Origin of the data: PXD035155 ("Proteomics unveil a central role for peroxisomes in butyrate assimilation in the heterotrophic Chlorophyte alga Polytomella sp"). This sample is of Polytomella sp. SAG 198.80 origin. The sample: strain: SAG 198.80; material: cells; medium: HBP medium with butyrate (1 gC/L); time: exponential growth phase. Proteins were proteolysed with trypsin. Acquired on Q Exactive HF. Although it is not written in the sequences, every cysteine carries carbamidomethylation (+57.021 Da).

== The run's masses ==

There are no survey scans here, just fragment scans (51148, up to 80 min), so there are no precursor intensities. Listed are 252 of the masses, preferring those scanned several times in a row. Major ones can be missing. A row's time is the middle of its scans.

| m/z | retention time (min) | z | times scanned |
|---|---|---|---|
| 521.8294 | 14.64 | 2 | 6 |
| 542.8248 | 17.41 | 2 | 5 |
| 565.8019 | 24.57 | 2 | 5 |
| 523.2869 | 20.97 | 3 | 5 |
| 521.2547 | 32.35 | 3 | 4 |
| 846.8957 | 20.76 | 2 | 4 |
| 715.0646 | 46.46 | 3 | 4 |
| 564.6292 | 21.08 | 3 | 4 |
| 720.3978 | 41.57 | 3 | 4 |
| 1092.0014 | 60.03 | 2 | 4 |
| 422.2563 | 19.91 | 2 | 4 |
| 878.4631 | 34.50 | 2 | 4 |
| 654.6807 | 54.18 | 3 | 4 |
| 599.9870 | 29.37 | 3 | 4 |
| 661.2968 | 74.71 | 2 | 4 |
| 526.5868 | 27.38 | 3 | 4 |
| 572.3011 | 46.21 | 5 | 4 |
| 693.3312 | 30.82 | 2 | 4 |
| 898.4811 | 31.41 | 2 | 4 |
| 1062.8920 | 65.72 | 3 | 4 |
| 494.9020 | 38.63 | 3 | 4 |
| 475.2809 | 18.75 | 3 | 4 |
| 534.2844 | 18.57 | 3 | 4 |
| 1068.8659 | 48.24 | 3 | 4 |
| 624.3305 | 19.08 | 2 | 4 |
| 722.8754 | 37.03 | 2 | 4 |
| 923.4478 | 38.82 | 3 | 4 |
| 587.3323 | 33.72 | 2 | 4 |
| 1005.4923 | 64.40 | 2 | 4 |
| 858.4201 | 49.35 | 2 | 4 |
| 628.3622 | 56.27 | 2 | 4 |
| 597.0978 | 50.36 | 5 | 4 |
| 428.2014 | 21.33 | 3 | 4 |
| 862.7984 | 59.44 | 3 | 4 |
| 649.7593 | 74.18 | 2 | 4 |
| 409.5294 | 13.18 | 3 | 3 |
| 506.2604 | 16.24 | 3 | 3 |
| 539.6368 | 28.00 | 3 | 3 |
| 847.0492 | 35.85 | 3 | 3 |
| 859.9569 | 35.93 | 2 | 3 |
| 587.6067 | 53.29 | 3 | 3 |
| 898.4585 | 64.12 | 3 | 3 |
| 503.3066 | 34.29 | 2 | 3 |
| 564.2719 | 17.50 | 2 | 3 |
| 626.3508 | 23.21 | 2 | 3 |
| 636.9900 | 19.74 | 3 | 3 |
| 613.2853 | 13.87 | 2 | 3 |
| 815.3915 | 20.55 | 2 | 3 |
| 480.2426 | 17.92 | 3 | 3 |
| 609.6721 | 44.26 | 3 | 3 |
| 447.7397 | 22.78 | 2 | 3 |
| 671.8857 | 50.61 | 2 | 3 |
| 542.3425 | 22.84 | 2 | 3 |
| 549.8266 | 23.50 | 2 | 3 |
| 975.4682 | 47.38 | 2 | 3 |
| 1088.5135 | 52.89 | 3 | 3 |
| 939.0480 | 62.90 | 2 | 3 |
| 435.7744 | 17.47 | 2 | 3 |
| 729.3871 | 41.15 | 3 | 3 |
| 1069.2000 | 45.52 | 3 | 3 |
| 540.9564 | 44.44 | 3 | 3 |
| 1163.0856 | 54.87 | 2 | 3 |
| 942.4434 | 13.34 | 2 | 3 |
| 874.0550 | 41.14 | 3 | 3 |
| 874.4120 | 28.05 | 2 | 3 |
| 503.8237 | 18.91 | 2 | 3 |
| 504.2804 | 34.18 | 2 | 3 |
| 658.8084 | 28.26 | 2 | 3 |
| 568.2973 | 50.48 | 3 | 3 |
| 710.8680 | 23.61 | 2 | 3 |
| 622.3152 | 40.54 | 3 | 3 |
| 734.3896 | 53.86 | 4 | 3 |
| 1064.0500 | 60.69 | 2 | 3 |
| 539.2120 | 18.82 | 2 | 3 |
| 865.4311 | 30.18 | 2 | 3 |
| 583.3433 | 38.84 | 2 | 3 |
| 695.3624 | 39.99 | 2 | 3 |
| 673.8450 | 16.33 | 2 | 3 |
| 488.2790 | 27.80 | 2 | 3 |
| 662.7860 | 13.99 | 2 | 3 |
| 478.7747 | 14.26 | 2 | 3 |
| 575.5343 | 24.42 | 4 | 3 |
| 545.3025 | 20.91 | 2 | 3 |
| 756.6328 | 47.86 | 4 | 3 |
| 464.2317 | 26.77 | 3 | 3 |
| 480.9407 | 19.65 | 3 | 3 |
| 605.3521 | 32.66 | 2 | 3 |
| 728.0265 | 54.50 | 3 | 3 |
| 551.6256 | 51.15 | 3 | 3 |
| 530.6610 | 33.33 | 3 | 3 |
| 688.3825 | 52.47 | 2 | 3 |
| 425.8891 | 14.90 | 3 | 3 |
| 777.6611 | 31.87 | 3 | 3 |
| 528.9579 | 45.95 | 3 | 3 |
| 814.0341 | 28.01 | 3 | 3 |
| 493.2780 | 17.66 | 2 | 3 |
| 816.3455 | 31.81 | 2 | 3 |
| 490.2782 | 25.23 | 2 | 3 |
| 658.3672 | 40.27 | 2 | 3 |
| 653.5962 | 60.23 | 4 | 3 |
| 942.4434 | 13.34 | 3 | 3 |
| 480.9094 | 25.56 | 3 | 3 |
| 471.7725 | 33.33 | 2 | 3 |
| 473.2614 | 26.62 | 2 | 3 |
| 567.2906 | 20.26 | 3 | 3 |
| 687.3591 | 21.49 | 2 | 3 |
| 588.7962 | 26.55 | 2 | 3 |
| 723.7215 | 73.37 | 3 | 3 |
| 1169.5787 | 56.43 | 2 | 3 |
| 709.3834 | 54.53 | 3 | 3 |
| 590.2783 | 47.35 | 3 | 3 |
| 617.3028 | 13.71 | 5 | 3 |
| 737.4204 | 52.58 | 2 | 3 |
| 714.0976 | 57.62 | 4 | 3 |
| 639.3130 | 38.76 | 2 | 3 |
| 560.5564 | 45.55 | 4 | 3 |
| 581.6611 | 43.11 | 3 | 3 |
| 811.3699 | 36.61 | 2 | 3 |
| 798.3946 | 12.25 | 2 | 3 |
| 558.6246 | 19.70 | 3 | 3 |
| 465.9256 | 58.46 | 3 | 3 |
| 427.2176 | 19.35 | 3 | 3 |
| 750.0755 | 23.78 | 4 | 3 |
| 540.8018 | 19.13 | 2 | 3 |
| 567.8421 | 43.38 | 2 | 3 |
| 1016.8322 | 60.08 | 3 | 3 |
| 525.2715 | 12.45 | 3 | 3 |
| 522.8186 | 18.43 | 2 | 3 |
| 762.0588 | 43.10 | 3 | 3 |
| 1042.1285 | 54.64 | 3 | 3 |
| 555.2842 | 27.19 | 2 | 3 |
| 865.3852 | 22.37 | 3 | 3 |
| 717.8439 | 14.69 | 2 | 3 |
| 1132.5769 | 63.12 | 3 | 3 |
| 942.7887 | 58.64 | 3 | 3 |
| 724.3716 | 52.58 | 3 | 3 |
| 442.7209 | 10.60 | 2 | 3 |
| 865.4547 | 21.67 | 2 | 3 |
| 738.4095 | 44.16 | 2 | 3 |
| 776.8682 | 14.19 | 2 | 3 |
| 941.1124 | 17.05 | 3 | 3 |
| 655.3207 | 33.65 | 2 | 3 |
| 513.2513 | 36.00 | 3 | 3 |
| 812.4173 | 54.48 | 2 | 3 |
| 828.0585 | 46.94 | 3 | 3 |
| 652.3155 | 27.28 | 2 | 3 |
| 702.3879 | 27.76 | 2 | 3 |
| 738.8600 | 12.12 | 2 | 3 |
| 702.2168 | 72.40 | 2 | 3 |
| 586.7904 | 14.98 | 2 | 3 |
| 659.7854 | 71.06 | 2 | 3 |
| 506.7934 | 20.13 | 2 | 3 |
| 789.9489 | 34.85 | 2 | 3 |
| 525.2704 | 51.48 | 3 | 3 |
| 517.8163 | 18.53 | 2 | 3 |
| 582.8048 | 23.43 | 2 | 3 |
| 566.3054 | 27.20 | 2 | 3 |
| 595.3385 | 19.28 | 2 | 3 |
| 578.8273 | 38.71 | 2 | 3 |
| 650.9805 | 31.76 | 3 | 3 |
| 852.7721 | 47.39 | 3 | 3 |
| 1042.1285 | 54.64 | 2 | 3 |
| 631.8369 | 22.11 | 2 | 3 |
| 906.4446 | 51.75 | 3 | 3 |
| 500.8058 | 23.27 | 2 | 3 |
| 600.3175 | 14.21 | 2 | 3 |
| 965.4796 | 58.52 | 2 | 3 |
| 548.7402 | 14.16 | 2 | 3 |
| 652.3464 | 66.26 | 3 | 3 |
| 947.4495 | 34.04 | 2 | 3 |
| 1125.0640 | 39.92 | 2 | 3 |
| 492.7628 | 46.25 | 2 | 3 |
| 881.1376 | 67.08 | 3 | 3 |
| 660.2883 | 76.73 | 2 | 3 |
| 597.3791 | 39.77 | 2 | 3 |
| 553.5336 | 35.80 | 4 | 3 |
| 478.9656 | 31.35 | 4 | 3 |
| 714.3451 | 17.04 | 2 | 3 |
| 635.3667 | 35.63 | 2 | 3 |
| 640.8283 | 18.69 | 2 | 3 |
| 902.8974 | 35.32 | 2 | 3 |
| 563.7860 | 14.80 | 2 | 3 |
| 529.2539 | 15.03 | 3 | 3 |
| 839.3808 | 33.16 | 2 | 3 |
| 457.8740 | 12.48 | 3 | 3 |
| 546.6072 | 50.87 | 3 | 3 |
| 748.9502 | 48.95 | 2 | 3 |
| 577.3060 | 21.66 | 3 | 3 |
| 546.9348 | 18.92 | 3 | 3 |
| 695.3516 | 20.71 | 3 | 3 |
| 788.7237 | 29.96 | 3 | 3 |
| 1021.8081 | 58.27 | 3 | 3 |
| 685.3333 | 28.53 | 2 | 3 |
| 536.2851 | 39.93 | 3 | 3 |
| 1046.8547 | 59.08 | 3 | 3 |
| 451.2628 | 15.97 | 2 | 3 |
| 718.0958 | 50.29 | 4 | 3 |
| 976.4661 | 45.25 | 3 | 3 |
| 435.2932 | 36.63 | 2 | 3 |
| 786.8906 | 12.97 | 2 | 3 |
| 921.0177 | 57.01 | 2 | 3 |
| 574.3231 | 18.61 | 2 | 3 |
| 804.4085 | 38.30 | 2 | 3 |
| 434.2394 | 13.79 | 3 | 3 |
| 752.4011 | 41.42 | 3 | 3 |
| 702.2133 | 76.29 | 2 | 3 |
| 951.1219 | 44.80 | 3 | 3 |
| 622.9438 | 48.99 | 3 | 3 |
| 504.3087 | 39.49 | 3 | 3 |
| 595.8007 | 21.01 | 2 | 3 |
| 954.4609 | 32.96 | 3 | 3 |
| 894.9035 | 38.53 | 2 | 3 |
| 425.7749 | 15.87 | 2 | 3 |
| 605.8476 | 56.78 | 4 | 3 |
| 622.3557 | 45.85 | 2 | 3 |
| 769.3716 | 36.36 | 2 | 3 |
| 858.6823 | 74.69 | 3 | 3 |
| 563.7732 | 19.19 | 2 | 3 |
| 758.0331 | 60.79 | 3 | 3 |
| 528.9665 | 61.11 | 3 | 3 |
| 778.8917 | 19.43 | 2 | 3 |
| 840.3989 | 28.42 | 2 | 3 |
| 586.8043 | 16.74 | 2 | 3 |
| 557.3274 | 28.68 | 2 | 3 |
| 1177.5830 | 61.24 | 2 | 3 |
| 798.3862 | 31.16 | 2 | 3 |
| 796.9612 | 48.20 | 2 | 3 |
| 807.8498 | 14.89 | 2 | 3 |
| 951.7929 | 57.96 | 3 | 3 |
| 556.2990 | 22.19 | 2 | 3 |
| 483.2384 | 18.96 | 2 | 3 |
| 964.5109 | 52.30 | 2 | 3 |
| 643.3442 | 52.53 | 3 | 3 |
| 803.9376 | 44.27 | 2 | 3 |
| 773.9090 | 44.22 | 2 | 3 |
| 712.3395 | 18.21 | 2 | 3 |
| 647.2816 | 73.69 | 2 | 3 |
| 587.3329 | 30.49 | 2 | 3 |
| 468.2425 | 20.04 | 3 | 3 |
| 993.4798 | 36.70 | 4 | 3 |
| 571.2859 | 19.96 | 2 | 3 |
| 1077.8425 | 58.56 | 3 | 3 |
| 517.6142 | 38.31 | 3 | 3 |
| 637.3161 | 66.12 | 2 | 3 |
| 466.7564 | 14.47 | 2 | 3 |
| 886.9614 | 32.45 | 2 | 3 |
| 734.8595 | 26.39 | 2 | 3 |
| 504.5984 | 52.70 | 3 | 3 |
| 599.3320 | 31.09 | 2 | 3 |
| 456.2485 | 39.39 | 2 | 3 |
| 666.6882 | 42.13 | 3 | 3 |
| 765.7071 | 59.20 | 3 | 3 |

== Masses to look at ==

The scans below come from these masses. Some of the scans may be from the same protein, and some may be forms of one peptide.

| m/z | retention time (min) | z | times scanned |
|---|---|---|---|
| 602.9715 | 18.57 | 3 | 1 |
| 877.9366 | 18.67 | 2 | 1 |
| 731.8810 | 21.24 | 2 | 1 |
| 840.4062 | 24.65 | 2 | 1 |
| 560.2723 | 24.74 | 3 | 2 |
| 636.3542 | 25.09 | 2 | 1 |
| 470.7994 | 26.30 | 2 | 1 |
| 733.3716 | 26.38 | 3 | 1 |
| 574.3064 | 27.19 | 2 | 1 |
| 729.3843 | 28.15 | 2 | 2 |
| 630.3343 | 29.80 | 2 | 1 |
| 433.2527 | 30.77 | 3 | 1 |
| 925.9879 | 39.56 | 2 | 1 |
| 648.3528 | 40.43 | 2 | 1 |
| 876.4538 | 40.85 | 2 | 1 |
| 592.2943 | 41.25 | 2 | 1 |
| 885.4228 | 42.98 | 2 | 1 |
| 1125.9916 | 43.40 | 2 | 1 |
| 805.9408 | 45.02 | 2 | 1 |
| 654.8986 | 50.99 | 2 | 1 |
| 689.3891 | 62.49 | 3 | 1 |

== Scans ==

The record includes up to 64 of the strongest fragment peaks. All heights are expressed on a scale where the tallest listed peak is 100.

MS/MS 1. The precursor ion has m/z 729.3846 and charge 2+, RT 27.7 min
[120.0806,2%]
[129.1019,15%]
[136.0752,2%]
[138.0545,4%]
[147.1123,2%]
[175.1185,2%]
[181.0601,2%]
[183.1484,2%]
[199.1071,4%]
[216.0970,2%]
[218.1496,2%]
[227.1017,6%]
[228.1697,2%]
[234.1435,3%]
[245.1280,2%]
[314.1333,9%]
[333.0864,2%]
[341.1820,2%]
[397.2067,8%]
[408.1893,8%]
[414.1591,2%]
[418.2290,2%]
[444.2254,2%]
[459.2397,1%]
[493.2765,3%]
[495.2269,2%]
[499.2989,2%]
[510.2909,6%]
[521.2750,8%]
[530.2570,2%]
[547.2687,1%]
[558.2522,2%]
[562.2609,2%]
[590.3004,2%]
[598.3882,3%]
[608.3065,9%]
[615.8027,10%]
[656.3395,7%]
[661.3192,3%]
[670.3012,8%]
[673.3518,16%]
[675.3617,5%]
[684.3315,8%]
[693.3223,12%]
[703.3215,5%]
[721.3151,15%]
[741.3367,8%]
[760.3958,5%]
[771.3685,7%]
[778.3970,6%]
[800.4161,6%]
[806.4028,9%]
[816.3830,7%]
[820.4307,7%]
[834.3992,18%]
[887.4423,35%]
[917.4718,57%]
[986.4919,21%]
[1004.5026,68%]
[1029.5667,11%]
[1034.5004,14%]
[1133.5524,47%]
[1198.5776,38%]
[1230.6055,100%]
Interpretation: KVPESPFYLYSK (firm)
Marked peaks: y10+ = 1230.6055, y8+ = 1004.5026, y7+ = 917.4718, y9+ = 1133.5524, y8-H2O+ = 986.4919, y5+ = 673.3518, y1-H2O+ = 129.1019, int. PESPFY = 721.3151, y10++ = 615.8027, int. PES = 314.1333, int. PFY = 408.1893, int. PFYLY = 684.3315, y3+ = 397.2067, int. PFYL = 521.2750, int. PFYLYS = 771.3685, y4+ = 510.2909, int. PE = 227.1017, int. PE-CO = 199.1071, y2+ = 234.1435, Y immonium = 136.0752, F immonium = 120.0806, int. PESPF = 558.2522, b2+ = 228.1697, y1+ = 147.1123, int. PF = 245.1280, y7++ = 459.2397

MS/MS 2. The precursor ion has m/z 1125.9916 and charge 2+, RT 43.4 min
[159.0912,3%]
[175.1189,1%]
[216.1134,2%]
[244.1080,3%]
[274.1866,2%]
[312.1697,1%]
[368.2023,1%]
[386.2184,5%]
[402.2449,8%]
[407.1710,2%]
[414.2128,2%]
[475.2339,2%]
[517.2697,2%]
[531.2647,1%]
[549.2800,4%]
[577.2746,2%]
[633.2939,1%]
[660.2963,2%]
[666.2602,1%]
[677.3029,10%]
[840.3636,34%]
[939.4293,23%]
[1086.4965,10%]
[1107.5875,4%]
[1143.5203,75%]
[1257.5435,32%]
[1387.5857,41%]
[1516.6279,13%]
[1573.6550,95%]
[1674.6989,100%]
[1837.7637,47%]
Interpretation: GLGWYTGEEDGFVYCDQVR (firm)
Marked peaks: y14+ = 1674.6989, y13+ = 1573.6550, y9+ = 1143.5203, y15+ = 1837.7637, y11+ = 1387.5857, y6+ = 840.3636, y7+ = 939.4293, y12+ = 1516.6279, y5+ = 677.3029, y8+ = 1086.4965, y3+ = 402.2449, a4+ = 386.2184, a5+ = 549.2800, int. GW = 244.1080, W immonium = 159.0912, y2+ = 274.1866, b4+ = 414.2128, b5+ = 577.2746, y4+ = 517.2697, int. GW-CO = 216.1134, int. GWY = 407.1710, y1+ = 175.1189

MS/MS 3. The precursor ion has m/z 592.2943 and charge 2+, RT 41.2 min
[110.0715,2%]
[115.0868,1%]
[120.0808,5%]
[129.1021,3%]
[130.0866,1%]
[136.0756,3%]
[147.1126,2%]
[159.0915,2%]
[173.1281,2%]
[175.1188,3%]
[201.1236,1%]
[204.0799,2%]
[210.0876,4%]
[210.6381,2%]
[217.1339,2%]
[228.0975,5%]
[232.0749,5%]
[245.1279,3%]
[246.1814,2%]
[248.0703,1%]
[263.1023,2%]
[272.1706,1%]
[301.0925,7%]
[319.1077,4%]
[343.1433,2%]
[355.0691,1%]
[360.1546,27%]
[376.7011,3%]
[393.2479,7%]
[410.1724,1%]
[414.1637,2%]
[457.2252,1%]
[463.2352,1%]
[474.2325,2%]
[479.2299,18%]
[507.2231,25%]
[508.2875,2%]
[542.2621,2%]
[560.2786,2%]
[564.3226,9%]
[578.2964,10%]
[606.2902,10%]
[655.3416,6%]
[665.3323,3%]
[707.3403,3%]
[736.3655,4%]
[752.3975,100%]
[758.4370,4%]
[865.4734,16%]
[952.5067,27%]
Interpretation: KASYQSAWSR (good)
Marked peaks: y5+ = 606.2902, b5+ = 578.2964, b7+ = 736.3655, b6+ = 665.3323, y1+ = 175.1188, Y immonium = 136.0756, y2-NH3+ = 245.1279, b5-H2O+ = 560.2786, W immonium = 159.0915

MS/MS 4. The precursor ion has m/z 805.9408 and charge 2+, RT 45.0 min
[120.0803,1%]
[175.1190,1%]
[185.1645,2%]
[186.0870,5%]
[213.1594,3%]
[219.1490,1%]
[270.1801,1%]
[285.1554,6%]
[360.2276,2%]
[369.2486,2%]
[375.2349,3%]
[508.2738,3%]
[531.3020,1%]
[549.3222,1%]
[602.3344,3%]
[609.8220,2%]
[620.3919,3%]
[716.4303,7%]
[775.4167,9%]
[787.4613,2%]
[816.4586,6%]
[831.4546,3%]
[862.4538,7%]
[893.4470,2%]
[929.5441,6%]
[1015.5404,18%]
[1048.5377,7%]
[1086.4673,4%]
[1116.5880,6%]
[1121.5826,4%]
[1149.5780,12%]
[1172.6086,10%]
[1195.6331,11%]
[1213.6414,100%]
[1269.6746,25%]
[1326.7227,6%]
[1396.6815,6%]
Interpretation: GQVLPTPSDLIDTVR (firm)
Marked peaks: y11+ = 1213.6414, y9+ = 1015.5404, y11-H2O+ = 1195.6331, y6+ = 716.4303, y12+ = 1326.7227, b3+ = 285.1554, y10+ = 1116.5880, b2+ = 186.0870, int. VL = 213.1594, y3+ = 375.2349, y9++ = 508.2738, y7+ = 831.4546, int. VL-CO = 185.1645, y1+ = 175.1190

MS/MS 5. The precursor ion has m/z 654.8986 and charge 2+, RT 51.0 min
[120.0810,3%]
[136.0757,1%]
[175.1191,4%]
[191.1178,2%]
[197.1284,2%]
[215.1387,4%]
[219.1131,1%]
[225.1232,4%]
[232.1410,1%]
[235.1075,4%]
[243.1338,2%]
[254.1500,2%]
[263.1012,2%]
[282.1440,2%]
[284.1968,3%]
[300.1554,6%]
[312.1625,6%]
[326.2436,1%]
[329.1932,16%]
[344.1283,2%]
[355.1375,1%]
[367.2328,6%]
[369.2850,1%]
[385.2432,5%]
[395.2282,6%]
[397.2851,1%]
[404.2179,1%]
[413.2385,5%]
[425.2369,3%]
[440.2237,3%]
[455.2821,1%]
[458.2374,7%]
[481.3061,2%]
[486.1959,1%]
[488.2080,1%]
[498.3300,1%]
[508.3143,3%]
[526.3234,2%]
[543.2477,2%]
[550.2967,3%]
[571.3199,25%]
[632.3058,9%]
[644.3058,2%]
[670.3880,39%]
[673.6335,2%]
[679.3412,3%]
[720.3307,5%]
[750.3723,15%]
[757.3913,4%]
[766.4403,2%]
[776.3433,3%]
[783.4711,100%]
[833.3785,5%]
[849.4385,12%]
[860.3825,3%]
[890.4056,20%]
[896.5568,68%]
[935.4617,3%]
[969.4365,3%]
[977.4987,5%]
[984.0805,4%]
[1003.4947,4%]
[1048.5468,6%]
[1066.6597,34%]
Interpretation: ELGLILVIEPGR (firm)
Marked peaks: y7+ = 783.4711, y8+ = 896.5568, y6+ = 670.3880, y10+ = 1066.6597, y5+ = 571.3199, y3+ = 329.1932, y4+ = 458.2374, b3+ = 300.1554, b4-H2O+ = 395.2282, b4+ = 413.2385, a4+ = 385.2432, a2+ = 215.1387, b2-H2O+ = 225.1232, y1+ = 175.1191, y4-H2O+ = 440.2237, b5-H2O+ = 508.3143, int. LGL = 284.1968, b5+ = 526.3234, b2+ = 243.1338, y7-NH3+ = 766.4403, b3-H2O+ = 282.1440, int. ILV = 326.2436, a5+ = 498.3300, y2+ = 232.1410
Likely interfering peptide: DFAQVAEFLDR (2+), giving b2+ = 263.1012, y4+ = 550.2967, b6+ = 632.3058, y5+ = 679.3412, y8+ = 977.4987, y9+ = 1048.5468

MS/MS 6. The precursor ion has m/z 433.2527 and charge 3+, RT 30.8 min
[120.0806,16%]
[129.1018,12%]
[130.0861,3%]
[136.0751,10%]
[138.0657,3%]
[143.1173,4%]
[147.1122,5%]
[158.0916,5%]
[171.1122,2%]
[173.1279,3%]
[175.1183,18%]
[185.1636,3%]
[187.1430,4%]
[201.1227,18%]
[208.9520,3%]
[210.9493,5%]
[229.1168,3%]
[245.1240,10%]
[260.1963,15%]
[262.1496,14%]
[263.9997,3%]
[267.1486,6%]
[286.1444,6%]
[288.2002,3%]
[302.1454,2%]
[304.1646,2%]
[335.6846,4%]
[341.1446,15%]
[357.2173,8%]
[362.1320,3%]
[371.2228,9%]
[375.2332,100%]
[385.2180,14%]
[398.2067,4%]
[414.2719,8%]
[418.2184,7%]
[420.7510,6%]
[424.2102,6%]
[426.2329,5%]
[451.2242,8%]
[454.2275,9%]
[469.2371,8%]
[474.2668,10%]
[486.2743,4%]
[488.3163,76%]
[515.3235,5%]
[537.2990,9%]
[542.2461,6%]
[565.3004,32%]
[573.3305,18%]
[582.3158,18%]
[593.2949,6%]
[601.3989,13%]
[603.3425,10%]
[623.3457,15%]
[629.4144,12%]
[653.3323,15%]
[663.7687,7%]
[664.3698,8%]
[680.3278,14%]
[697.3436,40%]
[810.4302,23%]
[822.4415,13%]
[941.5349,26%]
Interpretation: DLKPENLLLSR (firm)
Marked peaks: y3+ = 375.2332, y4+ = 488.3163, b6+ = 697.3436, b5-H2O+ = 565.3004, y8+ = 941.5349, b7+ = 810.4302, y1+ = 175.1183, a2+ = 201.1227, int. PEN = 341.1446, b6-NH3+ = 680.3278, y2+ = 262.1496, y5+ = 601.3989, y2-NH3+ = 245.1240, int. PENL = 454.2275, y9+++ = 357.2173, int. KPEN = 469.2371, y1-NH3+ = 158.0916, b2+ = 229.1168

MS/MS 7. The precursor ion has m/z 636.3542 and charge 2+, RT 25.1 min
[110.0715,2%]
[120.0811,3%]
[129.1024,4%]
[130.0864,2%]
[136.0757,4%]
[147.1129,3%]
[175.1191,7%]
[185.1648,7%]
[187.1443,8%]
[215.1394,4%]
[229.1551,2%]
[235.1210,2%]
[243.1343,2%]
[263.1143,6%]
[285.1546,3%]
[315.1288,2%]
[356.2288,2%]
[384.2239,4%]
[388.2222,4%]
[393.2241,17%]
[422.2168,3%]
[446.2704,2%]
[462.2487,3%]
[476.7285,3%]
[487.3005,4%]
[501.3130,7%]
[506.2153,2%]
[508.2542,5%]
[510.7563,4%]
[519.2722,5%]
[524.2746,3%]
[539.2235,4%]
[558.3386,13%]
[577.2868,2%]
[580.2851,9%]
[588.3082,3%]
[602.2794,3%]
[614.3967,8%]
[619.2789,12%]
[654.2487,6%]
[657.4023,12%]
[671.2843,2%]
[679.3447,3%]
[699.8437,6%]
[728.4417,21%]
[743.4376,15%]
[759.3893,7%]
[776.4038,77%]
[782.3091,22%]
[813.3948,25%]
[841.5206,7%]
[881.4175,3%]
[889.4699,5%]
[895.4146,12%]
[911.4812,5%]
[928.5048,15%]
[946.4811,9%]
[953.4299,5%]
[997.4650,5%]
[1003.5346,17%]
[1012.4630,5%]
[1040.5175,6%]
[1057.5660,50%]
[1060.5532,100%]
Interpretation: TIENAEIVNLR (firm)
Marked peaks: y9+ = 1057.5660, y8+ = 928.5048, y6+ = 743.4376, a2+ = 187.1443, y5+ = 614.3967, y1+ = 175.1191, y4+ = 501.3130, y9-NH3+ = 1040.5175, y8-NH3+ = 911.4812, b2+ = 215.1394, int. ENA = 315.1288

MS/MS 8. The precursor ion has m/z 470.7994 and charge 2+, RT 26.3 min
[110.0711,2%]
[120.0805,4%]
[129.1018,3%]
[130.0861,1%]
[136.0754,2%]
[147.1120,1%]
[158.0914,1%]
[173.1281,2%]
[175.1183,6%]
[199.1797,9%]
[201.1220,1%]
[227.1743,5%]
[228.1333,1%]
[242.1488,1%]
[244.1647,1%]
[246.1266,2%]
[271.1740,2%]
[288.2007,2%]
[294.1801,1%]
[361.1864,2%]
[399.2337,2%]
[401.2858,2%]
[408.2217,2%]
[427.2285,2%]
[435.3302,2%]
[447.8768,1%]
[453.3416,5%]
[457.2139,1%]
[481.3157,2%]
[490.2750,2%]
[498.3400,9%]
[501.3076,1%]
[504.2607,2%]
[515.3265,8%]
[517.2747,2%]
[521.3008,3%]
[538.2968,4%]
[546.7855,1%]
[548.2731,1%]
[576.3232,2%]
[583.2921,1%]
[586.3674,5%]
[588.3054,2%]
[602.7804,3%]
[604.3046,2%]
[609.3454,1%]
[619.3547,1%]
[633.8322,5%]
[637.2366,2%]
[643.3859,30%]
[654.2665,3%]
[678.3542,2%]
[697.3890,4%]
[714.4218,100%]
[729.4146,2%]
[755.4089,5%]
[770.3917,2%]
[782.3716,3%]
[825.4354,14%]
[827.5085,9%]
Interpretation: LLAGAGGILR (firm)
Marked peaks: y8+ = 714.4218, y7+ = 643.3859, a2+ = 199.1797, y9+ = 827.5085, y5+ = 515.3265, y1+ = 175.1183, b2+ = 227.1743, y6+ = 586.3674, y8-NH3+ = 697.3890, y3+ = 401.2858, y2-NH3+ = 271.1740, y2+ = 288.2007, int. GGI = 228.1333, int. LAG = 242.1488, y1-NH3+ = 158.0914

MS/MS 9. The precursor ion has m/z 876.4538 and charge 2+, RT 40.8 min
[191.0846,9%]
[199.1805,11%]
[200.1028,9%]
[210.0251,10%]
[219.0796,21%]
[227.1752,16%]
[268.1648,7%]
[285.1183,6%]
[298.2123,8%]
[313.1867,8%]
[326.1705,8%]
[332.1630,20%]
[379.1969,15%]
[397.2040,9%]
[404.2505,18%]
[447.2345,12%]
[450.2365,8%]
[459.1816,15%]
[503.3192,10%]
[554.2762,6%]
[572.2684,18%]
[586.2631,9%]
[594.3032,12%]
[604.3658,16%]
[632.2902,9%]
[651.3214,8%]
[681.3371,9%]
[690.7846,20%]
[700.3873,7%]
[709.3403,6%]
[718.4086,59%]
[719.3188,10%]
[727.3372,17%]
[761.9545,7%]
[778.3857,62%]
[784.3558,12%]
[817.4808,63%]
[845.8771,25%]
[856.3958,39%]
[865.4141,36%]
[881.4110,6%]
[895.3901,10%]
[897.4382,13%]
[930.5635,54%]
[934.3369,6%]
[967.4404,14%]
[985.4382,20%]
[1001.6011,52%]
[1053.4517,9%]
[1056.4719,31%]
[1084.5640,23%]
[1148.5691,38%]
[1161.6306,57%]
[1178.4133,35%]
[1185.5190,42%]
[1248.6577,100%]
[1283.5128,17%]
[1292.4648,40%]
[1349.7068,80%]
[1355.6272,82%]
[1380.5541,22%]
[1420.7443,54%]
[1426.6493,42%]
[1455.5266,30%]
Interpretation: SMIATSCALVNTVTGVK (firm)
Marked peaks: y12+ = 1248.6577, y13+ = 1349.7068, y8+ = 817.4808, y7+ = 718.4086, y11+ = 1161.6306, y14+ = 1420.7443, y9+ = 930.5635, y10+ = 1001.6011, b2+ = 219.0796, b3+ = 332.1630, y4+ = 404.2505, y6+ = 604.3658, y5+ = 503.3192, a2+ = 191.0846

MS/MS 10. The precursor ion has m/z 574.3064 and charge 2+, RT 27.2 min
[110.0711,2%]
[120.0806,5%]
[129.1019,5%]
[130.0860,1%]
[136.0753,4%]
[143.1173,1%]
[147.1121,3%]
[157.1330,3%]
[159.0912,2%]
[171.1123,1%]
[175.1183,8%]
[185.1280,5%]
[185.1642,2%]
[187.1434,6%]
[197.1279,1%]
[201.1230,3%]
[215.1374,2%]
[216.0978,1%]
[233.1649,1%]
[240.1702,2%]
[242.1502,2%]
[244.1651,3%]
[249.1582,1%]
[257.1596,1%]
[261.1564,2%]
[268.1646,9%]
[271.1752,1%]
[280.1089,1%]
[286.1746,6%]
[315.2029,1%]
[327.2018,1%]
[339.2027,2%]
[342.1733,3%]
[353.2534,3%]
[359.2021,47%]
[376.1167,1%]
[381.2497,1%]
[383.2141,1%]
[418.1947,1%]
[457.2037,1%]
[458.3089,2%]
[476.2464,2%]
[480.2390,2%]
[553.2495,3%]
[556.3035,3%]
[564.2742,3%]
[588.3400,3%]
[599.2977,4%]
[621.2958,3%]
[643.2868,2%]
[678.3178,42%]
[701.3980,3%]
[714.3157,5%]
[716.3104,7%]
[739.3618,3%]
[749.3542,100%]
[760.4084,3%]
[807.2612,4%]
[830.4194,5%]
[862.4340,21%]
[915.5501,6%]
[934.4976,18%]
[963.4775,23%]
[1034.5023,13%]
Interpretation: LATIAGFDPSR (firm)
Marked peaks: y7+ = 749.3542, y3+ = 359.2021, y6+ = 678.3178, y9+ = 963.4775, y8+ = 862.4340, b3-H2O+ = 268.1646, y1+ = 175.1183, int. TI-CO = 187.1434, b3+ = 286.1746, b2+ = 185.1280, F immonium = 120.0806, y3-NH3+ = 342.1733, a2+ = 157.1330, y5+ = 621.2958, int. TI = 215.1374, int. IAG = 242.1502, int. TI-H2O = 197.1279, y4-NH3+ = 457.2037, b4-H2O+ = 381.2497

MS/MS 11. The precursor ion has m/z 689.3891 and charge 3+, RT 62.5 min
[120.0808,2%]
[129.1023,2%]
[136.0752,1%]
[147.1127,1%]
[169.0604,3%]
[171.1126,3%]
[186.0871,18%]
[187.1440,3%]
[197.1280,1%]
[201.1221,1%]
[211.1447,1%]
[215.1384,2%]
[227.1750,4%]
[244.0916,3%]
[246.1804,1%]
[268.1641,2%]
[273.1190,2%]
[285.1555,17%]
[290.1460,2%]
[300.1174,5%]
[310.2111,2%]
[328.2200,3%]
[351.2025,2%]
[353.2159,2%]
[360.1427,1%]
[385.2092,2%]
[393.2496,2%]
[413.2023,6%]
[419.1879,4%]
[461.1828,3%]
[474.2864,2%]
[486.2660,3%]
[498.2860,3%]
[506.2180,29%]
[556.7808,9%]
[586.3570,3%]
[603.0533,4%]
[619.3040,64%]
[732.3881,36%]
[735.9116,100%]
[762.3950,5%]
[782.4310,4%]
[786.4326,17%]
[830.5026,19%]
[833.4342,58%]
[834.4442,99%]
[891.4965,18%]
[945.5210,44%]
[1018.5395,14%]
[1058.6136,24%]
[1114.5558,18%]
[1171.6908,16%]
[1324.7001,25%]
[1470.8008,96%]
Against scan 4, the neutral mass is about 455.28 Da heavier. The peaks in common include scan 4's b2+ and b3+. Moved by the same mass, divided by the ion's charge: scan 4's y3+ to 830.5026 (y7+ here), y6+ to 1171.6908 (y10+ here), y9+ to 1470.8008 (y13+ here), y9++ to 735.9116 (y13++ here).
Interpretation: GQVLPTPSDLIDTVRDIVK (firm)
Marked peaks: y13++ = 735.9116, y13+ = 1470.8008, y8+ = 945.5210, y9+ = 1058.6136, y7+ = 830.5026, b2+ = 186.0871, y16++ = 891.4965, y14++ = 786.4326, b3+ = 285.1555, y10+ = 1171.6908, int. PSDL = 413.2023, int. PSD = 300.1174, int. LI = 227.1750, b2-NH3+ = 169.0604, y10++ = 586.3570, y4+ = 474.2864, y1-H2O+ = 129.1023, int. VLP = 310.2111, y1+ = 147.1127, y2+ = 246.1804, int. TV = 201.1221, int. LP = 211.1447

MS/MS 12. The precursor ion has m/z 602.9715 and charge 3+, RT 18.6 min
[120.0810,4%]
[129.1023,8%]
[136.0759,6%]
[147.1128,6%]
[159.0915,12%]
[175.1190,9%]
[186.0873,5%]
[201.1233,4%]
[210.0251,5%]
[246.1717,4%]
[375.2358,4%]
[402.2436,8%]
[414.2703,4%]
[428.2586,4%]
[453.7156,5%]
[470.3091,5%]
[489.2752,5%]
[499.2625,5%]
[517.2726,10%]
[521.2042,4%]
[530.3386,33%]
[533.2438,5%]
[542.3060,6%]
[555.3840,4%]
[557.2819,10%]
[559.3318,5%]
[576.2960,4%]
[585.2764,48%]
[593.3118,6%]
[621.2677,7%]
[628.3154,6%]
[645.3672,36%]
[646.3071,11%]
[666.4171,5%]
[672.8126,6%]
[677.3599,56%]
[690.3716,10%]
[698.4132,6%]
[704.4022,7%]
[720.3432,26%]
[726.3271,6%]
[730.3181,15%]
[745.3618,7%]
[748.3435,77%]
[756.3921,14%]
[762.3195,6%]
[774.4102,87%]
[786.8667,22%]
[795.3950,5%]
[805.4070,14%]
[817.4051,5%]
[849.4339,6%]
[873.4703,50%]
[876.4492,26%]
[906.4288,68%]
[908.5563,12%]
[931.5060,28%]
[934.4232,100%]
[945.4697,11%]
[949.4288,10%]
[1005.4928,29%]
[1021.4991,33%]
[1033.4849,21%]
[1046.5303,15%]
Interpretation: MRPAEYWVEDGAVRK (firm)
Marked peaks: b7+ = 934.4232, y7+ = 774.4102, b6+ = 748.3435, a7+ = 906.4288, y8+ = 873.4703, b5+ = 585.2764, y6+ = 645.3672, y5+ = 530.3386, a8+ = 1005.4928, b8+ = 1033.4849, y7-H2O+ = 756.3921, W immonium = 159.0915, a5+ = 557.2819, y1-H2O+ = 129.1023, Y immonium = 136.0759, y1+ = 147.1128

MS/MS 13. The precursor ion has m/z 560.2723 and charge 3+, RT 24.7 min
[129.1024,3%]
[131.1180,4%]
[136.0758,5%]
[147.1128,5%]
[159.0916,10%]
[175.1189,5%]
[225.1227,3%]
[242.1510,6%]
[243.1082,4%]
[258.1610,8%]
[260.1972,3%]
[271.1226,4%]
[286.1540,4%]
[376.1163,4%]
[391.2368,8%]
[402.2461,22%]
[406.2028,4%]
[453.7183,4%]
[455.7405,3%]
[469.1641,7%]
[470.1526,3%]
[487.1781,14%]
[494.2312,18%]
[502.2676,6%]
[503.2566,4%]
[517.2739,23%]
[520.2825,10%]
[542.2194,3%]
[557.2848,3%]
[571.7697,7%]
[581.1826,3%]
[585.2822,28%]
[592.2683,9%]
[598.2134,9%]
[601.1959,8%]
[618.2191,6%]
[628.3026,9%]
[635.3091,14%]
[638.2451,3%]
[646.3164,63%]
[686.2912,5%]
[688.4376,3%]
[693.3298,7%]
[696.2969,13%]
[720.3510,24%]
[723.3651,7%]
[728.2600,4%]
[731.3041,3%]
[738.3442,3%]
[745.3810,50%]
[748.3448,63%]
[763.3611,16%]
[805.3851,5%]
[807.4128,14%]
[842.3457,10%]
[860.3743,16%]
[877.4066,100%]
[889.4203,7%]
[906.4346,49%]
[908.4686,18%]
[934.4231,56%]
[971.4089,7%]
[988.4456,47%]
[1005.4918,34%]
Against scan 12, the neutral mass is about 128.10 Da lighter. The peaks in common include scan 12's b5+, b6+ and b7+. Shifted by that mass: scan 12's y5+ to 402.2461 (y4+ here), y6+ to 517.2739 (y5+ here), y7+ to 646.3164 (y6+ here), y8+ to 745.3810 (y7+ here).
Interpretation: MRPAEYWVEDGAVR (firm)
Marked peaks: y6+ = 646.3164, b6+ = 748.3448, b7+ = 934.4231, y7+ = 745.3810, a7+ = 906.4346, b5+ = 585.2822, a6+ = 720.3510, y5+ = 517.2739, y4+ = 402.2461, W immonium = 159.0916, y6-H2O+ = 628.3026, y1+ = 175.1189, Y immonium = 136.0758, b2-NH3+ = 271.1226, a5+ = 557.2848

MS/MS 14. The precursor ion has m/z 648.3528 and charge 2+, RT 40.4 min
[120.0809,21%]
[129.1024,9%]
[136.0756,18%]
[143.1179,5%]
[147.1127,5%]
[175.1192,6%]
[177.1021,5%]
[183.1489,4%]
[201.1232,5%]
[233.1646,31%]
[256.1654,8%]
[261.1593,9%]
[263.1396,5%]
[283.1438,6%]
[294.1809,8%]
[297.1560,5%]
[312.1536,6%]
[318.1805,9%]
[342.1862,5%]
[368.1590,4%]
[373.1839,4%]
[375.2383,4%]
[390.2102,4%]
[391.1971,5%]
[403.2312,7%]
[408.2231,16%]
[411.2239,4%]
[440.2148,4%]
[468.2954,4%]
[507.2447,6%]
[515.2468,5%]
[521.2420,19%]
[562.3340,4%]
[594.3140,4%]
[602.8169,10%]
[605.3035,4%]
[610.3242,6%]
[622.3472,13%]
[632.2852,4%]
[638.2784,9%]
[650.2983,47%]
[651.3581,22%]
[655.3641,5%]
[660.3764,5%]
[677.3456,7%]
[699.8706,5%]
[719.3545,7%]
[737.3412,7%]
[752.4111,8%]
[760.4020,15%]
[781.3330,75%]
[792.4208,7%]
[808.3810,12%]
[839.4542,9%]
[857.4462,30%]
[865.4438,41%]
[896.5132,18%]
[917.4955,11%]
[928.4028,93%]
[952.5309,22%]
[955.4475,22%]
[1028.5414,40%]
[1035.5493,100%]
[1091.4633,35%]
Interpretation: FIGINETLNFK (firm)
Marked peaks: y9+ = 1035.5493, y7+ = 865.4438, a2+ = 233.1646, F immonium = 120.0809, y3+ = 408.2231, b2+ = 261.1593, y1-H2O+ = 129.1024, b3+ = 318.1805, y2+ = 294.1809, y1+ = 147.1127, y3-NH3+ = 391.1971, y3-H2O+ = 390.2102

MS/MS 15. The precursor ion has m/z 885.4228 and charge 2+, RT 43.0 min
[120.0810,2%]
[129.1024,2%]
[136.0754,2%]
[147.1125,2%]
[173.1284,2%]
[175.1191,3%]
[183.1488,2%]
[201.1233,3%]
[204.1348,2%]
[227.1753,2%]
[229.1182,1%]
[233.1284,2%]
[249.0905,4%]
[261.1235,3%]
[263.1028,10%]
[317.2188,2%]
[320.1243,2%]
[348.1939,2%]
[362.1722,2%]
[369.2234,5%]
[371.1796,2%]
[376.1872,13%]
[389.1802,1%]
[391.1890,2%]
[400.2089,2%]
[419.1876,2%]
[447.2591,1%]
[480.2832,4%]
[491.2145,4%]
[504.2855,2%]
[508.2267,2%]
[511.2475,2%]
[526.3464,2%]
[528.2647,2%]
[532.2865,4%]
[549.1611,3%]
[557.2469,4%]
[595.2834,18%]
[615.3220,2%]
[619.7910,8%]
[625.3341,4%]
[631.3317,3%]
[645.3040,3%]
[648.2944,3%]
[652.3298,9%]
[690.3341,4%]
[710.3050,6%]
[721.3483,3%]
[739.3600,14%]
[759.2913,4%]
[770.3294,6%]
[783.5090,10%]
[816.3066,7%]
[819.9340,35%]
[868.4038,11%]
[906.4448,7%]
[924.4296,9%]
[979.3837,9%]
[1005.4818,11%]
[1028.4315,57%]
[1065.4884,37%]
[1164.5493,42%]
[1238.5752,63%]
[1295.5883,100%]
Interpretation: FDIVGPICESGDYLGK (firm)
Marked peaks: y12+ = 1295.5883, y11+ = 1238.5752, y9+ = 1028.4315, y7+ = 739.3600, b3+ = 376.1872, y8+ = 868.4038, b2+ = 263.1028, y6+ = 652.3298, y11++ = 619.7910, y4+ = 480.2832, y7-H2O+ = 721.3483, int. DI-CO = 201.1233, y12++ = 648.2944, y2+ = 204.1348, F immonium = 120.0810, y3+ = 317.2188, Y immonium = 136.0754, y1-H2O+ = 129.1024, a3+ = 348.1939, y1+ = 147.1125, int. DI = 229.1182

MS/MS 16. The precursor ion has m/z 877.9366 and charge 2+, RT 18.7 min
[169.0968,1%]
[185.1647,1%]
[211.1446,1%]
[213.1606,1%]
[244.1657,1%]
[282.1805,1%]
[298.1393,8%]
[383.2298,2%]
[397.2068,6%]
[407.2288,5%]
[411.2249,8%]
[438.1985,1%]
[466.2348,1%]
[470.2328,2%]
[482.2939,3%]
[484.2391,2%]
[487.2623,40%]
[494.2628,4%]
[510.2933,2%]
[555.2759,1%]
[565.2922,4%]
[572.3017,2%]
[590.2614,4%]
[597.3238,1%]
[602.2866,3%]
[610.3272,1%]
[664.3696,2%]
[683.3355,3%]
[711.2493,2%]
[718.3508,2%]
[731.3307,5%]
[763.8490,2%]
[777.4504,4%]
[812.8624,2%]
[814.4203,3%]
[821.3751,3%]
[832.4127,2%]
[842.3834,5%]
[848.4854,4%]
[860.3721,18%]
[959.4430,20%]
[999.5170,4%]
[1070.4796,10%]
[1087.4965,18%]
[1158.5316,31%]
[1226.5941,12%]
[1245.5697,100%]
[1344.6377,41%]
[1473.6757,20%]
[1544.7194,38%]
Interpretation: LPAEVSAQVEEDPTGGR (firm)
Marked peaks: y12+ = 1245.5697, y13+ = 1344.6377, y5+ = 487.2623, y15+ = 1544.7194, y11+ = 1158.5316, y14+ = 1473.6757, y9+ = 959.4430, y8+ = 860.3721, y10+ = 1087.4965, y10-NH3+ = 1070.4796, b4+ = 411.2249, int. PAE = 298.1393, int. PAEV = 397.2068, y7+ = 731.3307, y6+ = 602.2866, a5+ = 482.2939, b5+ = 510.2933, a4+ = 383.2298, int. PAEVS = 484.2391, y15-H2O++ = 763.8490, y5-NH3+ = 470.2328, b2+ = 211.1446, int. PAEVSA = 555.2759, b6+ = 597.3238, b3+ = 282.1805, int. PA = 169.0968

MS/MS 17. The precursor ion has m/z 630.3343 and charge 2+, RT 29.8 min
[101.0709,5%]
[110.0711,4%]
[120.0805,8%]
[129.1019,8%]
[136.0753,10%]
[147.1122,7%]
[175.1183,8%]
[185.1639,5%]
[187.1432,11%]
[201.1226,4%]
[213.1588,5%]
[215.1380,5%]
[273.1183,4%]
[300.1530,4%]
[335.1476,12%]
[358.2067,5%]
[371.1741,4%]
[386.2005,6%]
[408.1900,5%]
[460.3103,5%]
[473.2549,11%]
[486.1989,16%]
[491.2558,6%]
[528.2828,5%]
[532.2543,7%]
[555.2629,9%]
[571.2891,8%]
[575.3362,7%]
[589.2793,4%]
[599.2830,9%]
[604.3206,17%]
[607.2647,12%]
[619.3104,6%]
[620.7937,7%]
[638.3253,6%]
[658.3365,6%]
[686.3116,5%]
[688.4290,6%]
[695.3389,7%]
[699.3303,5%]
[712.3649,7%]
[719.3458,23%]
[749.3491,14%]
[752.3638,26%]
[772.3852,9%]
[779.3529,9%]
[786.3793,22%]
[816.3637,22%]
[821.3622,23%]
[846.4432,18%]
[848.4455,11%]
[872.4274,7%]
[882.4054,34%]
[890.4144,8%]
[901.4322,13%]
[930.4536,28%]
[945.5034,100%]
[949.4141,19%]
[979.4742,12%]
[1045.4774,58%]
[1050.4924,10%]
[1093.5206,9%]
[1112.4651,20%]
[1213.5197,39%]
Interpretation: VSQPCLDLLSK (firm)
Marked peaks: y8+ = 945.5034, y8++ = 473.2549, y7+ = 848.4455, y1-H2O+ = 129.1019, y5+ = 575.3362, y1+ = 147.1122, y4+ = 460.3103, y9-H2O++ = 528.2828, Q immonium = 101.0709

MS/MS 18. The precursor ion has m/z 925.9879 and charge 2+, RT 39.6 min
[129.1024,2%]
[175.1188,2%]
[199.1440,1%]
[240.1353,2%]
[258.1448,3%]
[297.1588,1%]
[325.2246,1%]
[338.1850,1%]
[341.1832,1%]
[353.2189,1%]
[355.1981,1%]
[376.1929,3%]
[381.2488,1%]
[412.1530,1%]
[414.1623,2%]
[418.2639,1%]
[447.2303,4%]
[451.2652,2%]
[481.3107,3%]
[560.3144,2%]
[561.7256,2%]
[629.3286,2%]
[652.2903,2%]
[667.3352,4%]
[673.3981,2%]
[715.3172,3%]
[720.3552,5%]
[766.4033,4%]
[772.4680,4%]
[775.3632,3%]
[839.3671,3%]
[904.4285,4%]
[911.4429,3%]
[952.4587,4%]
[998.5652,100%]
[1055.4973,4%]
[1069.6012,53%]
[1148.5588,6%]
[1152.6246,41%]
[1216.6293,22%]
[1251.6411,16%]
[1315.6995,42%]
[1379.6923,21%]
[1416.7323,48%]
Interpretation: VGTITYM(ox)APEVLLAGSGR (firm)
Marked peaks: y10+ = 998.5652, y11+ = 1069.6012, y13-CH4SO+ = 1315.6995, y12+ = 1216.6293, y13+ = 1379.6923, y8+ = 772.4680, y5+ = 447.2303, b3+ = 258.1448, y4+ = 376.1929, y6+ = 560.3144, y1+ = 175.1188, y7+ = 673.3981, b3-H2O+ = 240.1353, a2+ = 129.1024, int. TYM(ox) = 412.1530, b4-H2O+ = 353.2189

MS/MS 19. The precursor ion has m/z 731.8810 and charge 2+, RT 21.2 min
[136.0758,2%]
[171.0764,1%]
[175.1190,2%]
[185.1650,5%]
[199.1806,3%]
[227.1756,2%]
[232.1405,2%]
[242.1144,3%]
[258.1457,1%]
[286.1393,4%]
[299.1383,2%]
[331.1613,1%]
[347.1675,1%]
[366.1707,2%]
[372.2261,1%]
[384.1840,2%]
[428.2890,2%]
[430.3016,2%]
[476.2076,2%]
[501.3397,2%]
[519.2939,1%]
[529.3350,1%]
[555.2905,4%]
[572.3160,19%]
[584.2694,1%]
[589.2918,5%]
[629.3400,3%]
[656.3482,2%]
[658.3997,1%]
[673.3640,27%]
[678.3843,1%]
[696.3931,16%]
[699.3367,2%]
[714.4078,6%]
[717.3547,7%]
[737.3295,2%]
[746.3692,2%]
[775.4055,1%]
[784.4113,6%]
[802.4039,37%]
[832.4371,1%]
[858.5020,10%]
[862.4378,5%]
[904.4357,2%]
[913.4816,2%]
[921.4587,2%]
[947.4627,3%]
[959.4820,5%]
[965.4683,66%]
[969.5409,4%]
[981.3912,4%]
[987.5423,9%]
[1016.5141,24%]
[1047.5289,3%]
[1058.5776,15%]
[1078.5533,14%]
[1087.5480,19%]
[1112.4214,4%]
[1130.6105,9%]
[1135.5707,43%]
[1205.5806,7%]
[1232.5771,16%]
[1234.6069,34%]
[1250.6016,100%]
Interpretation: LVN(deam)GLYETPSNVR (firm)
Marked peaks: y11+ = 1250.6016, y8+ = 965.4683, y10+ = 1135.5707, y7+ = 802.4039, y6+ = 673.3640, y5+ = 572.3160, y9+ = 1078.5533, a2+ = 185.1650, y5-NH3+ = 555.2905, int. N(deam)GL = 286.1393, y8-H2O+ = 947.4627, Y immonium = 136.0758, y1+ = 175.1190

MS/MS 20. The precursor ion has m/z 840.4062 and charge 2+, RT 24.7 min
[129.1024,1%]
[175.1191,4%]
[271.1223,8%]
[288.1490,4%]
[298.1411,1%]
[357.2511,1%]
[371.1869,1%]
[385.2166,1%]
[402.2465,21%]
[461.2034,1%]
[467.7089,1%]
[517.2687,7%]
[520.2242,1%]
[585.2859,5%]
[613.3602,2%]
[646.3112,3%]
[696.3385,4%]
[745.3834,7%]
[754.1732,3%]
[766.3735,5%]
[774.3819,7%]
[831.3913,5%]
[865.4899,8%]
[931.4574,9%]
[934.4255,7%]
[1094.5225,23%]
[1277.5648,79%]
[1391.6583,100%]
Interpretation: MRPAEYWVEDGAVR as its M+1 isotope (firm)
Marked peaks: y12+ = 1391.6583, b10+ = 1277.5648, y9+ = 1094.5225, y4+ = 402.2465, y8+ = 931.4574, b2-NH3+ = 271.1223, y7+ = 745.3834, b7+ = 934.4255, y13++ = 774.3819, y5+ = 517.2687, precursor-NH3++ = 831.3913, b5+ = 585.2859, b2+ = 288.1490, y12++ = 696.3385, y1+ = 175.1191, y6+ = 646.3112, int. PAE = 298.1411, int. PAEY = 461.2034, y4-NH3+ = 385.2166, b7++ = 467.7089

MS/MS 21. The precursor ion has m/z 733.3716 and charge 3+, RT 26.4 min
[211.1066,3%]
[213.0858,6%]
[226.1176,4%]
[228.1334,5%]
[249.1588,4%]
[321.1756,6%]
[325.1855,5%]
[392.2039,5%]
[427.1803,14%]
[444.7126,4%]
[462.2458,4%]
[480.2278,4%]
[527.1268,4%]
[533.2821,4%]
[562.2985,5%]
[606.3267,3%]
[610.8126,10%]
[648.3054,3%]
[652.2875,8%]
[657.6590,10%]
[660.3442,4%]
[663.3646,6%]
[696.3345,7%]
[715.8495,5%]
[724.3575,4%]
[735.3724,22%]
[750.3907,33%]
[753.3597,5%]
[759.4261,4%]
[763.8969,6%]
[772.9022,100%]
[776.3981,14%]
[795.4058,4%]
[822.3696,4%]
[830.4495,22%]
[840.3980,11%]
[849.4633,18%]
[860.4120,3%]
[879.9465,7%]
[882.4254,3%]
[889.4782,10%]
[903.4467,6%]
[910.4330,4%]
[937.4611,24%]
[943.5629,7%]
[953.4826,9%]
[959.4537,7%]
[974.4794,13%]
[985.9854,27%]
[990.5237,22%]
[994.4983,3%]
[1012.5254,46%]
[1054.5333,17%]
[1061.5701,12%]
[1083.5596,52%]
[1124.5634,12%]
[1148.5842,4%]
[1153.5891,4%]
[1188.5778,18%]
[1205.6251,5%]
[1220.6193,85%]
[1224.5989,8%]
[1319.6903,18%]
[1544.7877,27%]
Interpretation: INPDVDPQVHAYVSTGLASSK (firm)
Marked peaks: y15++ = 772.9022, y12+ = 1220.6193, y11+ = 1083.5596, y10+ = 1012.5254, y8+ = 750.3907, y19++ = 985.9854, y15+ = 1544.7877, y18++ = 937.4611, y13+ = 1319.6903, y9+ = 849.4633, int. PDVD = 427.1803, b19-NH3++ = 974.4794, y19+++ = 657.6590, y12++ = 610.8126, int. PDVDPQ = 652.2875, y17++ = 879.9465, y15-H2O++ = 763.8969, y7+ = 663.3646, int. PD = 213.0858, y3+ = 321.1756, b13-H2O++ = 715.8495, b2+ = 228.1334, b3+ = 325.1855, y13++ = 660.3442, int. PQVH = 462.2458, int. PQ = 226.1176, y11-H2O++ = 533.2821, b2-NH3+ = 211.1066

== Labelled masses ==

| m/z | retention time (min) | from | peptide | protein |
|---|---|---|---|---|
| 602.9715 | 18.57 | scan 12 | MRPAEYWVEDGAVRK | diaminopimelate decarboxylase (A0A7S0UMD3) |
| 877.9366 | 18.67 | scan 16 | LPAEVSAQVEEDPTGGR | RSE1/DDB1/CPSF1 C-terminal domain-containing protein (A0A7S0UTG2) |
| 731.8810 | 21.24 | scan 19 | LVN(deam)GLYETPSNVR | Protein kinase domain-containing protein (A0A7S0Y9W3) |
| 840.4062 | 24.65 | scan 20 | MRPAEYWVEDGAVR as its M+1 isotope | diaminopimelate decarboxylase (A0A7S0UMD3) |
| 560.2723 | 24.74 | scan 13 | MRPAEYWVEDGAVR | diaminopimelate decarboxylase (A0A7S0UMD3) |
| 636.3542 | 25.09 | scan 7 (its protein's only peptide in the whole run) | TIENAEIVNLR | HORMA domain-containing protein (A0A7S0VA79) (rests on one peptide) |
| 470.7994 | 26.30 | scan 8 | LLAGAGGILR | RSE1/DDB1/CPSF1 C-terminal domain-containing protein (A0A7S0UTG2) |
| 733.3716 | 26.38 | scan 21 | INPDVDPQVHAYVSTGLASSK | diaminopimelate decarboxylase (A0A7S0UMD3) |
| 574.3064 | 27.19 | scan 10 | LATIAGFDPSR | diaminopimelate decarboxylase (A0A7S0UMD3) |
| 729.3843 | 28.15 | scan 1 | KVPESPFYLYSK | diaminopimelate decarboxylase (A0A7S0UMD3) |
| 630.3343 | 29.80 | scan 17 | VSQPCLDLLSK | Protein kinase domain-containing protein (A0A7S0Y9W3) |
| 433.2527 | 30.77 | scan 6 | DLKPENLLLSR | Protein kinase domain-containing protein (A0A7S0Y9W3) |
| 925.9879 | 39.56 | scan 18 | VGTITYM(ox)APEVLLAGSGR | Protein kinase domain-containing protein (A0A7S0Y9W3) |
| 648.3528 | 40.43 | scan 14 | FIGINETLNFK | Protein kinase domain-containing protein (A0A7S0Y9W3) |
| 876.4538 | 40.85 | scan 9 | SMIATSCALVNTVTGVK | diaminopimelate decarboxylase (A0A7S0UMD3) |
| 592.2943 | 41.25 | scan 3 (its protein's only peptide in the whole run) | KASYQSAWSR | Uncharacterized protein (A0A7S0YVE9) (rests on one peptide) |
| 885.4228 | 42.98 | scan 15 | FDIVGPICESGDYLGK | diaminopimelate decarboxylase (A0A7S0UMD3) |
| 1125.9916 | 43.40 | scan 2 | GLGWYTGEEDGFVYCDQVR | diaminopimelate decarboxylase (A0A7S0UMD3) |
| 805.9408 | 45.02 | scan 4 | GQVLPTPSDLIDTVR | diaminopimelate decarboxylase (A0A7S0UMD3) |
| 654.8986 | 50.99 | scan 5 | ELGLILVIEPGR | diaminopimelate decarboxylase (A0A7S0UMD3) |
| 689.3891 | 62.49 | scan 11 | GQVLPTPSDLIDTVRDIVK | diaminopimelate decarboxylase (A0A7S0UMD3) |

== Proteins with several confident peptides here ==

- Scans 1, 2, 4, 5, 9, 10, 11, 12, 13, 15, 20 and 21: 11 peptides of diaminopimelate decarboxylase (PPAR00522_LOCUS563, A0A7S0UMD3, Polytomella parva). These scans cover residues 50-68, 75-86, 140-150, 201-221, 299-346, 388-403 and 436-450 of its 469 residues.
- Scans 6, 14, 17, 18 and 19: 5 peptides of Protein kinase domain-containing protein (PPAR00522_LOCUS1216, A0A7S0Y9W3, Polytomella parva). These scans cover residues 50-60, 142-152, 188-205 and 250-273 of its 365 residues.
- Scans 8 and 16: 2 peptides of RSE1/DDB1/CPSF1 C-terminal domain-containing protein (PPAR00522_LOCUS7820, A0A7S0UTG2, Polytomella parva). These scans cover residues 468-477 and 567-583 of its 596 residues.